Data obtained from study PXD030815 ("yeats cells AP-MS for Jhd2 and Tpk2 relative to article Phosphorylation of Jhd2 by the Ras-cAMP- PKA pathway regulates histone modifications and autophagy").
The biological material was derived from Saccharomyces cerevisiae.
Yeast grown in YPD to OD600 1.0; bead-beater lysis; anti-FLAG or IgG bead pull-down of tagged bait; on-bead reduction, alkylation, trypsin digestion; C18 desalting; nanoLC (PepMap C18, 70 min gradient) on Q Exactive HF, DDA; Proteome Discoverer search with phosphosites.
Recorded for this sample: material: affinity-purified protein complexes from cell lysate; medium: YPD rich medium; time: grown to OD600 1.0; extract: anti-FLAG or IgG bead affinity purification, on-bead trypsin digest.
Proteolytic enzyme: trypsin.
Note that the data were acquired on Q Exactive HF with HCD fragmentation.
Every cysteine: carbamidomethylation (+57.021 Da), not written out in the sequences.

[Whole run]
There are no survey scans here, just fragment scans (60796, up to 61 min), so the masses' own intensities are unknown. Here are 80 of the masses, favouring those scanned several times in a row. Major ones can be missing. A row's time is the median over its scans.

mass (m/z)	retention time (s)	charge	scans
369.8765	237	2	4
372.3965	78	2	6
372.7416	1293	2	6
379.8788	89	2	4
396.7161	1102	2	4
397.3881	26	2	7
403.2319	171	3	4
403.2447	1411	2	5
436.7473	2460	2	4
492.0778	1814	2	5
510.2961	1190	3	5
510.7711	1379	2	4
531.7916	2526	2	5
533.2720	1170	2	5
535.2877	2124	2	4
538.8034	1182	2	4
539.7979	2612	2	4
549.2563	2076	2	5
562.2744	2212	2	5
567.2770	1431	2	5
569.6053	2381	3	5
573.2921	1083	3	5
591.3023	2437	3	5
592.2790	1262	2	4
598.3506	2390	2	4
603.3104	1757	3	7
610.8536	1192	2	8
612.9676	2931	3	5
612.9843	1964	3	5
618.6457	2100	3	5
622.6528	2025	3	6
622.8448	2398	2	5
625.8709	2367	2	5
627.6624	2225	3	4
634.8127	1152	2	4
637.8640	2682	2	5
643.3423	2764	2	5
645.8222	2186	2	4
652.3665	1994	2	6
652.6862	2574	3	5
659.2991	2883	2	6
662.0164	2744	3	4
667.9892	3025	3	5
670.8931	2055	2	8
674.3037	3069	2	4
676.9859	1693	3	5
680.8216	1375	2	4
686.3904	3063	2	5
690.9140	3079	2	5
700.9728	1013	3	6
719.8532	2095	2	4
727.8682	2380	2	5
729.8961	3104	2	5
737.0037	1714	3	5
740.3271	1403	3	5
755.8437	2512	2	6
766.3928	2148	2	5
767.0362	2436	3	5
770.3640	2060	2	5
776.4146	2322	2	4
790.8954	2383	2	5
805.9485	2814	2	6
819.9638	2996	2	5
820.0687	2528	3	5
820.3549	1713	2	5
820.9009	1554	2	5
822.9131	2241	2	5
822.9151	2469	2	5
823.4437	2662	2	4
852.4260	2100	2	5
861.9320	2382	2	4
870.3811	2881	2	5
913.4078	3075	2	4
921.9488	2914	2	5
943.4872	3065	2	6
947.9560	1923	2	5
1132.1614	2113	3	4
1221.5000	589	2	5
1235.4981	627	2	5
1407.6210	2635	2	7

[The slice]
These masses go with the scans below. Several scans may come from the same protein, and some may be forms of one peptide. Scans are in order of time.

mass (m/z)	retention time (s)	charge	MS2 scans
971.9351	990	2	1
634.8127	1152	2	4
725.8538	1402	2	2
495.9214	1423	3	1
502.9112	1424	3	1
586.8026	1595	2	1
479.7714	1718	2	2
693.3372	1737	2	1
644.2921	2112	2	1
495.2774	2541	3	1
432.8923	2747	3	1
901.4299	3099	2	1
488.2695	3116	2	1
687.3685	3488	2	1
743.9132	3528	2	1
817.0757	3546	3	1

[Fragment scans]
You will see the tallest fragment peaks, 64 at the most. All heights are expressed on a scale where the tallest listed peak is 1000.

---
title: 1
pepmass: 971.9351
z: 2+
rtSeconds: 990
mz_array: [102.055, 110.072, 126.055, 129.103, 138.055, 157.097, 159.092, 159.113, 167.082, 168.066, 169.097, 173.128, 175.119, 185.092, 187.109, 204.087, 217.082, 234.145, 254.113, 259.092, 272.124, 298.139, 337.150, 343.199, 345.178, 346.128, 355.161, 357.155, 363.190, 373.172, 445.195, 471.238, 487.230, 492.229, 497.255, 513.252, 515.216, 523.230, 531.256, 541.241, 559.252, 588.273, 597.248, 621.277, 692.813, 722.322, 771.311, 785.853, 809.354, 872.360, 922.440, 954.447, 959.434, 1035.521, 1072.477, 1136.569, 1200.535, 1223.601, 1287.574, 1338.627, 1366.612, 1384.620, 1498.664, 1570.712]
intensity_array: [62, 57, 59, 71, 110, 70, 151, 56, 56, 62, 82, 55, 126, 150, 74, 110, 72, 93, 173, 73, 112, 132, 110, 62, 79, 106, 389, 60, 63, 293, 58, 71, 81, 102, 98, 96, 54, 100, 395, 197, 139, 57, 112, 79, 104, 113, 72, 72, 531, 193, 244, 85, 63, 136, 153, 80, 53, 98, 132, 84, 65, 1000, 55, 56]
Rank 1: VSEECDSTLISTEEESK
Match probability: 0.90
From: Altered inheritance of mitochondria protein 21 (AIM21, P40563)
Matched peaks:
- 102.06: imm(E)
- 129.10: y(1)-H2O
- 159.11: a(2)
- 169.10: b(2)-H2O
- 187.11: b(2)
- 234.15: y(2)
- 298.14: b(3)-H2O
- 345.18: y(3)-H2O
- 346.13: internal SEE
- 363.19: y(3)
- 445.20: b(4)
- 492.23: y(4)
- 621.28: y(5)
- 722.32: y(6)
- 809.35: y(7)
- 922.44: y(8)
- 1035.52: y(9)
- 1136.57: y(10)
- 1223.60: y(11)
- 1338.63: y(12)
- 1498.66: y(13)

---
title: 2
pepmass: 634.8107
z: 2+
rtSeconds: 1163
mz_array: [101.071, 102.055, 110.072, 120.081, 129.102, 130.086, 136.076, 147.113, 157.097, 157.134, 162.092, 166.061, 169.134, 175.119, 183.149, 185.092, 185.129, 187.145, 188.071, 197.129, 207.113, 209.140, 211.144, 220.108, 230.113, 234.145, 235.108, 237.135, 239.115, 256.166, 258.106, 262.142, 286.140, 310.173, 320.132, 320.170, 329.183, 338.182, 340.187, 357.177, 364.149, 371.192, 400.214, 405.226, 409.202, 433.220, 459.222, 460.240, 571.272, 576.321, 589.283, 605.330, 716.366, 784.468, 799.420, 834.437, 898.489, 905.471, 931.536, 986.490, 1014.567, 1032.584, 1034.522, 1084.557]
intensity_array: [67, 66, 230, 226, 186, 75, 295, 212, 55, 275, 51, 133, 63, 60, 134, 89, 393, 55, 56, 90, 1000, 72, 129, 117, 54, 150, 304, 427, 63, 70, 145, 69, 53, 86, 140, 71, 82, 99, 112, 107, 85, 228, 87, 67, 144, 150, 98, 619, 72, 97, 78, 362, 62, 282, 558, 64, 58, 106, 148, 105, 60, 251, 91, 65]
Rank 1: SFEATQPVFDK
Match probability: 0.99
From: Polyphosphatidylinositol phosphatase INP53 (INP53, Q12271)
Matched peaks:
- 101.07: imm(Q)
- 102.06: imm(E)
- 120.08: imm(F)
- 129.10: y(1)-H2O
- 130.09: y(1)-NH3
- 147.11: y(1)
- 207.11: a(2)
- 235.11: b(2)
- 262.14: y(2)
- 364.15: b(3)
- 409.20: y(3)
- 459.22: internal PVFD
- 605.33: y(5)
- 716.37: y(6)-NH3
- 834.44: y(7)
- 905.47: y(8)
- 1034.52: y(9)

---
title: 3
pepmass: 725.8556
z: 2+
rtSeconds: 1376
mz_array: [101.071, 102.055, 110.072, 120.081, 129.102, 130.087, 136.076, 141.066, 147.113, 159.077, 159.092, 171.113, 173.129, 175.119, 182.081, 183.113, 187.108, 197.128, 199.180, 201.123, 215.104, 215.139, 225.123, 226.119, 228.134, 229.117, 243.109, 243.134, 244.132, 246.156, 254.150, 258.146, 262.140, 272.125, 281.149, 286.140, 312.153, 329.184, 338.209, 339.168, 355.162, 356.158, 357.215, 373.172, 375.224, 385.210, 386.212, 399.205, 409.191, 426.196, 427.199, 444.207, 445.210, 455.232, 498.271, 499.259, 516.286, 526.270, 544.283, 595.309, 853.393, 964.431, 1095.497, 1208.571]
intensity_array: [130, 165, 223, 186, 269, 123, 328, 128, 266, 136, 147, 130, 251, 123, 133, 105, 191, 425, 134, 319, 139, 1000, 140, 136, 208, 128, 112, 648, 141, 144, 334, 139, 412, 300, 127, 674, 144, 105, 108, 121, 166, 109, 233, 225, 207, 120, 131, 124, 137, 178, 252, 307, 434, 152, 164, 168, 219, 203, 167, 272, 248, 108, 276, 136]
Rank 1: ELLNQEEGYIDK
Match probability: 0.99
From: Polyphosphatidylinositol phosphatase INP53 (INP53, Q12271)
Matched peaks:
- 101.07: imm(Q)
- 102.06: a(1)
- 129.10: y(1)-H2O
- 130.09: y(1)-NH3
- 136.08: imm(Y)
- 147.11: y(1)
- 215.14: a(2)
- 225.12: b(2)-H2O
- 243.13: b(2)
- 244.13: y(2)-H2O
- 262.14: y(2)
- 338.21: b(3)-H2O
- 357.22: y(3)-H2O
- 375.22: y(3)
- 427.20: y(7)^2+
- 595.31: y(5)
- 853.39: y(7)
- 964.43: y(8)-NH3
- 1095.50: y(9)
- 1208.57: y(10)

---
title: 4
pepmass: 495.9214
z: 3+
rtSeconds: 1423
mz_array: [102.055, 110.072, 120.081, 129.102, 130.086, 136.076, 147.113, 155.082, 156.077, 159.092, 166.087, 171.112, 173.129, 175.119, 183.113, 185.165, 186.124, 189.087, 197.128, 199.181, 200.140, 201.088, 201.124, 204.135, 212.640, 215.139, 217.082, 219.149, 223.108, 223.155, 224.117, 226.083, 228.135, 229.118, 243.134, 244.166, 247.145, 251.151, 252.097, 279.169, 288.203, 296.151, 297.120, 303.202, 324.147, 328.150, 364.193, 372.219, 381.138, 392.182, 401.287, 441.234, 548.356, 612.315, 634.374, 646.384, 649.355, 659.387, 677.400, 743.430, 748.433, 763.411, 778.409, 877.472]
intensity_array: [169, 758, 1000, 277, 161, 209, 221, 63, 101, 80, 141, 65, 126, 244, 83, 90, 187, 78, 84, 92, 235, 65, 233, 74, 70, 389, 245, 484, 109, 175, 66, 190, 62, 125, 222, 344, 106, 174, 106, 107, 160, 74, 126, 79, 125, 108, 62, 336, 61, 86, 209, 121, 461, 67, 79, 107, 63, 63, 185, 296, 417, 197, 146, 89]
Rank 1: HLVFDFHQVTDK
Match probability: 0.35
From: Adenylosuccinate synthetase (ADE12, P80210), if the peptide is right
Matched peaks:
- 110.07: imm(H)
- 120.08: imm(F)
- 129.10: y(1)-H2O
- 130.09: y(1)-NH3
- 147.11: y(1)
- 223.16: a(2)
- 251.15: b(2)
- 364.19: y(6)^2+
- 612.32: b(5)

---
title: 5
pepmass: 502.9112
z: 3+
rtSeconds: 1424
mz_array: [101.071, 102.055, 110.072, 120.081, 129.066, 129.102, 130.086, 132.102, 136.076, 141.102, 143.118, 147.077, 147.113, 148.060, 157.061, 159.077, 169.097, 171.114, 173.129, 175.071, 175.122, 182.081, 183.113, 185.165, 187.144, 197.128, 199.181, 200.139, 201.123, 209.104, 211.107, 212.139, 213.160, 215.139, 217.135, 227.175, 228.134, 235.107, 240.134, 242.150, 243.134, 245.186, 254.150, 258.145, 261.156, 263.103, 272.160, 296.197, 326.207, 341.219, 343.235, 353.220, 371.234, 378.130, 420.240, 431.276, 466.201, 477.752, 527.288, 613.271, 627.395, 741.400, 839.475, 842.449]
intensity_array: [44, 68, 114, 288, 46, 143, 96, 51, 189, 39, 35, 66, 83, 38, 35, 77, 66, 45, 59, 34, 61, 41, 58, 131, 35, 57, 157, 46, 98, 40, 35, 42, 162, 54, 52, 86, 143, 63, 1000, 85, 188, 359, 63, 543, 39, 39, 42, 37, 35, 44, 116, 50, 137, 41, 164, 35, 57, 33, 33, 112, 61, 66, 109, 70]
Rank 1: SSDFDLTSTLQHR
Match probability: 0.40
From: Polyphosphatidylinositol phosphatase INP53 (INP53, Q12271), if the peptide is right
Matched peaks:
- 101.07: imm(Q)
- 110.07: imm(H)
- 120.08: imm(F)
- 147.08: a(2)
- 157.06: b(2)-H2O
- 175.07: b(2)
- 175.12: y(1)
- 741.40: y(6)
- 842.45: y(7)

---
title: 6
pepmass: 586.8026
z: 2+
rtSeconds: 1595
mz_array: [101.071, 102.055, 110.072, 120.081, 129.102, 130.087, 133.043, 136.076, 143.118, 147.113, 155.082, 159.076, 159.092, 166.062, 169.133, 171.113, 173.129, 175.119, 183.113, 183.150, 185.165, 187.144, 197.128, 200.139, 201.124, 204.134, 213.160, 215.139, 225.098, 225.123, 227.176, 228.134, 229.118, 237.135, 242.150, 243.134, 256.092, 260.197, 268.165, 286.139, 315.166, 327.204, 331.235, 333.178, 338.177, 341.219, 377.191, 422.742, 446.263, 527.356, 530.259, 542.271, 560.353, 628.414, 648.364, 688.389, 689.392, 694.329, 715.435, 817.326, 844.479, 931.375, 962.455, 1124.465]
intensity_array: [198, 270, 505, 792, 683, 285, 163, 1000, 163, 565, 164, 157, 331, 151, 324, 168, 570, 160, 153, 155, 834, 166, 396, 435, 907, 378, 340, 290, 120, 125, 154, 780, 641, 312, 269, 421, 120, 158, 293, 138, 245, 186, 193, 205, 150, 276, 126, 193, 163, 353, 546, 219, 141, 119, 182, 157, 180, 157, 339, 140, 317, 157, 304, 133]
Rank 1: LPGWDQDITK
Match probability: 0.75
From: Adenylosuccinate synthetase (ADE12, P80210), if the peptide is right
Matched peaks:
- 101.07: imm(Q)
- 129.10: y(1)-H2O
- 130.09: y(1)-NH3
- 147.11: y(1)
- 159.09: imm(W)
- 183.15: a(2)
- 268.17: b(3)
- 530.26: y(9)^2+
- 962.46: y(8)

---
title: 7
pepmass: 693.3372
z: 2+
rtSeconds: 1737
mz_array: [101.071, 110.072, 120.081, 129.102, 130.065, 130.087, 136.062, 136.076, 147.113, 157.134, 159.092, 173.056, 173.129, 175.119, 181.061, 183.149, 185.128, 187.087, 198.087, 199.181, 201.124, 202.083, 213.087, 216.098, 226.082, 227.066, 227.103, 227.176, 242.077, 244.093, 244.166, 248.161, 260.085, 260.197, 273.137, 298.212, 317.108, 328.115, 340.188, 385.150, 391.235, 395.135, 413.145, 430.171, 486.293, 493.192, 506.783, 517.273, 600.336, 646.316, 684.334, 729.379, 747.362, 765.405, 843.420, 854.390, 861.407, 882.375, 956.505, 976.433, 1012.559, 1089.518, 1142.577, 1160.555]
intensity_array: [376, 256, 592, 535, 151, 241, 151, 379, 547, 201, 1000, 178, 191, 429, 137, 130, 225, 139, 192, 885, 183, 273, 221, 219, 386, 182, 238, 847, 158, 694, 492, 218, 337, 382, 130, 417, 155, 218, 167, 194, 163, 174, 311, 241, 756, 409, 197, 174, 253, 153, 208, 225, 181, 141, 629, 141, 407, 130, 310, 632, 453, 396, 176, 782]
Rank 1: QDWLNENPELK
Match probability: 0.99
From: Protein APA1 (APA1, P16550)
Matched peaks:
- 101.07: a(1)
- 129.10: y(1)-H2O
- 130.09: y(1)-NH3
- 147.11: y(1)
- 159.09: imm(W)
- 216.10: a(2)
- 226.08: b(2)-H2O
- 227.07: b(2)-NH3
- 244.09: b(2)
- 260.20: y(2)
- 340.19: internal PEL
- 413.15: b(3)-NH3
- 430.17: b(3)
- 486.29: y(4)
- 600.34: y(5)
- 684.33: p-H2O^2+
- 729.38: y(6)
- 843.42: y(7)
- 882.38: b(7)-H2O
- 956.51: y(8)
- 1142.58: y(9)

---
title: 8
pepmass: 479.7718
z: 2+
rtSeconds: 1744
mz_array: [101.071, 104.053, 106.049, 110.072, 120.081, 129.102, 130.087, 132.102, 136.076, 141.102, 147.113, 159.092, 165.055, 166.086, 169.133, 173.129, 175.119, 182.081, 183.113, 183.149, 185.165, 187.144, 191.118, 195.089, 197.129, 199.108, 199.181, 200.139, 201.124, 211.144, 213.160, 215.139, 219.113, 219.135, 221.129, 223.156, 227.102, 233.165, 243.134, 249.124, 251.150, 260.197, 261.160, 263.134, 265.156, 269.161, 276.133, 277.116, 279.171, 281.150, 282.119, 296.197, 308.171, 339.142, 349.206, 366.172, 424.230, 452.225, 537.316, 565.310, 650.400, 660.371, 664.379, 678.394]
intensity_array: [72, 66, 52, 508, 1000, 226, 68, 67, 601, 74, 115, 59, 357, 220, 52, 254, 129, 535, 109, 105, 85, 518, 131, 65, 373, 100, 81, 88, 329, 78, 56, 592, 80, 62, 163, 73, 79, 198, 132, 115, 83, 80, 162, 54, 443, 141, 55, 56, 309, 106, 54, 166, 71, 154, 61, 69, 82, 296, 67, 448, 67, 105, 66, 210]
Rank 1: GSHGIIIVY
Match probability: 0.99
From: GTP-binding protein YPT1 (YPT1, P01123)
Matched peaks:
- 110.07: imm(H)
- 136.08: imm(Y)
- 182.08: y(1)
- 281.15: y(2)
- 282.12: b(3)
- 308.17: internal HGI
- 339.14: b(4)
- 424.23: a(5)
- 452.23: b(5)
- 537.32: a(6)
- 565.31: b(6)
- 650.40: a(7)
- 678.39: b(7)

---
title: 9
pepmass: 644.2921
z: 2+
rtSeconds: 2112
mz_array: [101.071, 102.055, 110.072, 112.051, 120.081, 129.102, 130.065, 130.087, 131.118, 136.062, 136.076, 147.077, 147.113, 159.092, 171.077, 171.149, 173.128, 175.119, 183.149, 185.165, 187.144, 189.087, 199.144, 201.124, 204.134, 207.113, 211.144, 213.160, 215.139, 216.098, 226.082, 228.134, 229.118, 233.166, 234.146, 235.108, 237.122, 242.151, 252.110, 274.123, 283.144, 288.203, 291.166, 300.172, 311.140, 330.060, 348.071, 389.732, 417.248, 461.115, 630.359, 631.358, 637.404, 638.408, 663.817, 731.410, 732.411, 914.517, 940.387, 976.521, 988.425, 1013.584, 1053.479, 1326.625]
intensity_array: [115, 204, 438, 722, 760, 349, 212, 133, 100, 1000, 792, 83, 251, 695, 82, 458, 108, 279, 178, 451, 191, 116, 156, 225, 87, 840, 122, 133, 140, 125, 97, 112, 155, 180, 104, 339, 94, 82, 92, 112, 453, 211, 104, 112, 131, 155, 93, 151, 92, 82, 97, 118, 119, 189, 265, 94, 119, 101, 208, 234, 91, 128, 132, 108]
Rank 1: SFIDDDDFVSK
Match probability: 0.65
From: Polyphosphatidylinositol phosphatase INP53 (INP53, Q12271), if the peptide is right
Matched peaks:
- 120.08: imm(F)
- 129.10: y(1)-H2O
- 130.09: y(1)-NH3
- 147.11: y(1)
- 207.11: a(2)
- 234.15: y(2)
- 235.11: b(2)
- 940.39: y(8)
- 1053.48: y(9)

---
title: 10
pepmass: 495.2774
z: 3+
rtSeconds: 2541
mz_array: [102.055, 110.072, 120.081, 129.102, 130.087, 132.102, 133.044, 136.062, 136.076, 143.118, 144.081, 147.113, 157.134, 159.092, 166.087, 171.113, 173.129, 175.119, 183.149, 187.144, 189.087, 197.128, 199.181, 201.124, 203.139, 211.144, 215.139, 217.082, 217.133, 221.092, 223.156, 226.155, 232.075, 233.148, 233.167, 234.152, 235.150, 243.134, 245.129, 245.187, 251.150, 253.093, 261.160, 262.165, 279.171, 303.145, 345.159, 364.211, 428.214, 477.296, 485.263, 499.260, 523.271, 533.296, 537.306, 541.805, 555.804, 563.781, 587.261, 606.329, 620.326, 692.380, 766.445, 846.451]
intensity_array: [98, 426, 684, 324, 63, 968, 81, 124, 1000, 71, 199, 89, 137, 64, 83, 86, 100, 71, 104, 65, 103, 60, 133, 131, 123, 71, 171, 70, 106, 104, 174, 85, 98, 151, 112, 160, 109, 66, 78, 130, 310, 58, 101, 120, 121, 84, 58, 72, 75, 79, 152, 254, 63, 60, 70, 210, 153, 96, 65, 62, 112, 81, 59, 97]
Rank 1: KPSDKPLCAIELL
Match probability: 0.99
From: Polyphosphatidylinositol phosphatase INP53 (INP53, Q12271)
Matched peaks:
- 102.06: imm(E)
- 132.10: y(1)
- 133.04: imm(C(cam))
- 226.16: b(2)
- 245.19: y(2)
- 428.21: b(4)
- 499.26: b(9)^2+
- 555.80: b(10)^2+
- 620.33: b(11)^2+
- 766.45: b(7)

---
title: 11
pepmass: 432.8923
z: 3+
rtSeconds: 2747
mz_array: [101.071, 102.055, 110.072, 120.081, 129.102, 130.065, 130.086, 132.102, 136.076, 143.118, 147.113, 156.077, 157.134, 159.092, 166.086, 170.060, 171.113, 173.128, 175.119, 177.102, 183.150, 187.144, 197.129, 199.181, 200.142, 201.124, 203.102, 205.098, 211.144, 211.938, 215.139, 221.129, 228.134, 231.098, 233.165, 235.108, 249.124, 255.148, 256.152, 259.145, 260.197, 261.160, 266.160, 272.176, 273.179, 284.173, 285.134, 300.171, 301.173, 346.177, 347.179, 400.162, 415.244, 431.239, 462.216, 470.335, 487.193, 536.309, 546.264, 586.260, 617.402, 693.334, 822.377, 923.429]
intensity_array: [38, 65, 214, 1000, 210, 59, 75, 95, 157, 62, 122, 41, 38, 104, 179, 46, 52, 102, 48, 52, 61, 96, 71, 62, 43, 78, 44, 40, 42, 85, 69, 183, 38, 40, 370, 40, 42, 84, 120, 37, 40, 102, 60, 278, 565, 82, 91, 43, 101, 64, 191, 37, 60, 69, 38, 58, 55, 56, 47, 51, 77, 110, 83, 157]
Rank 1: IFLTEFDFHK
Match probability: 0.99
From: Polyphosphatidylinositol phosphatase INP53 (INP53, Q12271)
Matched peaks:
- 102.06: imm(E)
- 110.07: imm(H)
- 120.08: imm(F)
- 129.10: y(1)-H2O
- 130.09: y(1)-NH3
- 147.11: y(1)
- 233.17: a(2)
- 261.16: b(2)
- 266.16: y(2)-H2O
- 284.17: y(2)
- 400.16: internal DFH
- 431.24: y(3)
- 462.22: y(7)^2+
- 546.26: y(4)
- 693.33: y(5)
- 822.38: y(6)
- 923.43: y(7)

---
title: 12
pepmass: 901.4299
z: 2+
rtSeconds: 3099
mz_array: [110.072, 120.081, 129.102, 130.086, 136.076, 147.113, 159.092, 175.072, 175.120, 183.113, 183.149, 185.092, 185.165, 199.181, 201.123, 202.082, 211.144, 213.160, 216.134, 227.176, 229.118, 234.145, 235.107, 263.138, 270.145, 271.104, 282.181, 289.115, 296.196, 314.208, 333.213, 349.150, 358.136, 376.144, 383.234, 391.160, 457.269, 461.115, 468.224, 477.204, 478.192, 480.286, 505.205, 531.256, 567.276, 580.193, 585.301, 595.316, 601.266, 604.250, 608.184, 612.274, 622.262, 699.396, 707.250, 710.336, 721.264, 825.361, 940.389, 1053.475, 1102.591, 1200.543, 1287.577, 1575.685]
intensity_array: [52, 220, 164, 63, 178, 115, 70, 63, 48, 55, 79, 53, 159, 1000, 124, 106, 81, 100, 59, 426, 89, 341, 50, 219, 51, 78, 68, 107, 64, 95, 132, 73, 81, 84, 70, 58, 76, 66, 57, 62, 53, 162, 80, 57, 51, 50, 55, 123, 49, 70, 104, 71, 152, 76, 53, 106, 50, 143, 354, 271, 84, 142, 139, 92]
Rank 1: LISSNSFIDDDDFVSK
Match probability: 0.99
From: Polyphosphatidylinositol phosphatase INP53 (INP53, Q12271)
Matched peaks:
- 120.08: imm(F)
- 129.10: y(1)-H2O
- 130.09: y(1)-NH3
- 147.11: y(1)
- 175.07: internal SS
- 183.11: internal IS-H2O
- 199.18: a(2)
- 201.12: internal IS
- 202.08: internal SN
- 216.13: y(2)-H2O
- 227.18: b(2)
- 229.12: internal ID
- 234.15: y(2)
- 235.11: internal SF
- 271.10: internal SSN-H2O
- 289.12: internal SSN
- 296.20: b(3)-H2O
- 314.21: b(3)
- 333.21: y(3)
- 349.15: internal NSF
- 376.14: internal SSNS
- 383.23: b(4)-H2O
- 461.12: internal DDDD
- 480.29: y(4)
- 710.34: y(6)
- 825.36: y(7)
- 940.39: y(8)
- 1053.48: y(9)
- 1200.54: y(10)
- 1287.58: y(11)
- 1575.69: y(14)

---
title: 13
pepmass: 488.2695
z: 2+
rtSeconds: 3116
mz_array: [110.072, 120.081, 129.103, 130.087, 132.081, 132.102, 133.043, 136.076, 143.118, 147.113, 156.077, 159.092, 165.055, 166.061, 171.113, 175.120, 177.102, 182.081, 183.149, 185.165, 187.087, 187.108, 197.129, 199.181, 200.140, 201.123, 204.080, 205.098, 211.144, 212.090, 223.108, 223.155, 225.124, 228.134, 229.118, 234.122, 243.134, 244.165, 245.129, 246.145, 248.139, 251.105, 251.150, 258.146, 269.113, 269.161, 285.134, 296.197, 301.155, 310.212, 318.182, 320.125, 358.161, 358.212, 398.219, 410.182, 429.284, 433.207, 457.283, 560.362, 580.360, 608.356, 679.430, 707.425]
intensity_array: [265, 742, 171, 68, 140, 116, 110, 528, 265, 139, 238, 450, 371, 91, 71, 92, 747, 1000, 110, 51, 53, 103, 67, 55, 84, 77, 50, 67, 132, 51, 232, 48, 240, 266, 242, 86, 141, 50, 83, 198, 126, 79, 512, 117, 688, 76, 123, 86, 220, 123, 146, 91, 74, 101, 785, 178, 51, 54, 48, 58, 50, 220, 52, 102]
Rank 1: IHFPLVSY
Match probability: 0.99
From: Tubulin alpha-1 chain (TUB1, P09733) (or a close relative)
Matched peaks:
- 110.07: imm(H)
- 120.08: imm(F)
- 136.08: imm(Y)
- 182.08: y(1)
- 183.15: internal PL-CO
- 187.11: internal VS
- 211.14: internal PL
- 223.16: a(2)
- 245.13: internal FP
- 248.14: b(4)^2+
- 251.11: y(2)-H2O
- 251.15: b(2)
- 269.11: y(2)
- 285.13: internal HF
- 310.21: internal PLV
- 358.21: internal FPL
- 398.22: b(3)
- 457.28: internal FPLV
- 580.36: a(5)
- 608.36: b(5)
- 679.43: a(6)
- 707.43: b(6)

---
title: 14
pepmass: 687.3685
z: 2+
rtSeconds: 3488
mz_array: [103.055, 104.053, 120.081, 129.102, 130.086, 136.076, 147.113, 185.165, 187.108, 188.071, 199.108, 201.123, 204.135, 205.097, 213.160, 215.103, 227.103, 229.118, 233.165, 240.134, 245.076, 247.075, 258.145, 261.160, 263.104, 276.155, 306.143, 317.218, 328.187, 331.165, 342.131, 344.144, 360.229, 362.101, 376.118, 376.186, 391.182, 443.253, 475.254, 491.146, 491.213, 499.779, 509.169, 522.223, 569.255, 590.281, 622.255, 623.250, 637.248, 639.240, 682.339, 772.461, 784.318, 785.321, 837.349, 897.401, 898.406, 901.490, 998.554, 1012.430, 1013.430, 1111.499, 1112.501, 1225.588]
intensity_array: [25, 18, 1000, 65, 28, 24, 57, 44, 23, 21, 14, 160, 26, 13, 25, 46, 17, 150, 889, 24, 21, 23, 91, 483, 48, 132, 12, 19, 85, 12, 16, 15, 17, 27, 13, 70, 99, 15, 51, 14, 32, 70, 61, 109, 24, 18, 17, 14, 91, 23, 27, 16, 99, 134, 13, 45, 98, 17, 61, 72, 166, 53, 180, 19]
Rank 1: DLFPEDLNILGK
Match probability: 0.90
From: Adenylosuccinate synthetase (ADE12, P80210)
Matched peaks:
- 120.08: imm(F)
- 129.10: y(1)-H2O
- 130.09: y(1)-NH3
- 147.11: y(1)
- 187.11: y(2)-NH3
- 201.12: a(2)
- 204.14: y(2)
- 229.12: b(2)
- 317.22: y(3)
- 342.13: internal PED
- 376.19: b(3)
- 499.78: y(9)^2+
- 569.26: internal PEDLN
- 682.34: internal PEDLNI
- 772.46: y(7)
- 901.49: y(8)
- 998.55: y(9)

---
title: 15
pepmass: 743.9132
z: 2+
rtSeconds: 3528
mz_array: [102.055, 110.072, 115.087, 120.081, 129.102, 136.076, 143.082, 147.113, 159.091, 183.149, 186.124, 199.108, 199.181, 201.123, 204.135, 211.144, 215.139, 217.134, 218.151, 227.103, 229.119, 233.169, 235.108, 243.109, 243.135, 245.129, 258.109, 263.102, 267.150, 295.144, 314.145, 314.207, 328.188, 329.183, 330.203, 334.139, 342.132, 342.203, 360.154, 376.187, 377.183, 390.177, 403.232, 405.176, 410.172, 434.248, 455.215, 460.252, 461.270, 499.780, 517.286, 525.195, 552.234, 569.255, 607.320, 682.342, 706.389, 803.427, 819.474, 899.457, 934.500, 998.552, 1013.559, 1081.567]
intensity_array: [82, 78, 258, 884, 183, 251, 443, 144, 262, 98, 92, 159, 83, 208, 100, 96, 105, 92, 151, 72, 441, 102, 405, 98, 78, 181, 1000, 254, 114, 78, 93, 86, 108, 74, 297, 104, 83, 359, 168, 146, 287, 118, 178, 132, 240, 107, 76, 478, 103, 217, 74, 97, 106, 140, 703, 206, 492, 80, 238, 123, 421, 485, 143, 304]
Against scan 14, the neutral mass is about 113.09 Da heavier. Shared peaks include scan 14's y(1), y(2), y(9) and y(9)^2+. Shifted by that mass: that scan's b(2) to 342.20 (b(3) here).
Rank 1: LDLFPEDLNILGK
Match probability: 0.90
From: Adenylosuccinate synthetase (ADE12, P80210)
Matched peaks:
- 102.06: imm(E)
- 120.08: imm(F)
- 129.10: y(1)-H2O
- 147.11: y(1)
- 186.12: y(2)-H2O
- 201.12: a(2)
- 204.14: y(2)
- 229.12: b(2)
- 314.21: a(3)
- 342.13: internal PED
- 342.20: b(3)
- 376.19: internal DLF
- 455.22: internal PEDL
- 499.78: y(9)^2+
- 569.26: internal PEDLN
- 682.34: internal PEDLNI
- 998.55: y(9)

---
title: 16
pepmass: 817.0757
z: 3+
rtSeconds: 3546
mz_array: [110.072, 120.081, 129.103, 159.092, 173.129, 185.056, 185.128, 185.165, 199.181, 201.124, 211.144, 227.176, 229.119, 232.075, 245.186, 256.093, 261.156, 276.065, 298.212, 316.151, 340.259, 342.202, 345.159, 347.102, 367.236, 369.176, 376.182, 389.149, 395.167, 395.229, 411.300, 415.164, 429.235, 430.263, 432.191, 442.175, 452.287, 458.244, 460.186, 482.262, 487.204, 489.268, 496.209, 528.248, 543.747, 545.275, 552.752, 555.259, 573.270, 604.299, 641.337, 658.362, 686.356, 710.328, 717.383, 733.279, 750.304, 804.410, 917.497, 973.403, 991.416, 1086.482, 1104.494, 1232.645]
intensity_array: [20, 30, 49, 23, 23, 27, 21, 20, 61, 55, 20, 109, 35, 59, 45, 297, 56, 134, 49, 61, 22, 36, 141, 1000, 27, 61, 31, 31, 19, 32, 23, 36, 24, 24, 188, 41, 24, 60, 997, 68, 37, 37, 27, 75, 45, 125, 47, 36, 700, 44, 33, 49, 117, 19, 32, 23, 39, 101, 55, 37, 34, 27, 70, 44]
Rank 1: QEHPEEPGSLISDLLSLDLDNK
Match probability: 0.90
From: Polyphosphatidylinositol phosphatase INP53 (INP53, Q12271)
Matched peaks:
- 110.07: imm(H)
- 129.10: y(1)-H2O
- 261.16: y(2)
- 376.18: y(3)
- 395.17: b(3)
- 487.20: b(9)-H2O^2+
- 489.27: y(4)
- 496.21: b(9)^2+
- 543.75: b(10)-H2O^2+
- 552.75: b(10)^2+
- 604.30: y(5)
- 710.33: b(13)^2+
- 717.38: y(6)
- 733.28: b(6)-NH3
- 750.30: b(6)
- 804.41: y(7)
- 917.50: y(8)
- 973.40: b(9)-H2O
- 991.42: b(9)
- 1086.48: b(10)-H2O
- 1104.49: b(10)
- 1232.65: y(11)

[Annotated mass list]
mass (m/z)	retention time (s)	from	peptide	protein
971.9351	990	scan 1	VSEECDSTLISTEEESK	AIM21
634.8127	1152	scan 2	SFEATQPVFDK	INP53
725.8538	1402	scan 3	ELLNQEEGYIDK	INP53
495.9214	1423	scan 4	HLVFDFHQVTDK (only a guess)	ADE12, if the peptide is right
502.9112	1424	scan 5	SSDFDLTSTLQHR (only a guess)	INP53, if the peptide is right
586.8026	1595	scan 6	LPGWDQDITK (uncertain)	ADE12, if the peptide is right
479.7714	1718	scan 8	GSHGIIIVY	YPT1
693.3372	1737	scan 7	QDWLNENPELK	APA1
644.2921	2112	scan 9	SFIDDDDFVSK (uncertain)	INP53, if the peptide is right
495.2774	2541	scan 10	KPSDKPLCAIELL	INP53
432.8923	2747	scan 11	IFLTEFDFHK	INP53
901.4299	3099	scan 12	LISSNSFIDDDDFVSK	INP53
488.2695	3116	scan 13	IHFPLVSY	TUB1 (or a close relative)
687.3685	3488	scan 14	DLFPEDLNILGK	ADE12
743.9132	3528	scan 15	LDLFPEDLNILGK	ADE12
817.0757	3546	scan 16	QEHPEEPGSLISDLLSLDLDNK	INP53

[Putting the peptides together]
- Scans 2, 3, 10, 11, 12 and 16: 6 peptides of Polyphosphatidylinositol phosphatase INP53 (INP53, Q12271). These scans cover residues 30-42, 307-317, 364-373, 449-464, 761-772 and 881-902 of its 1107 residues. Scans 5 and 9 may belong here too.
- Scans 14 and 15: 2 peptides of Adenylosuccinate synthetase (ADE12, P80210). These scans cover residues 360-372 of its 433 residues. Scans 4 and 6 may belong here too.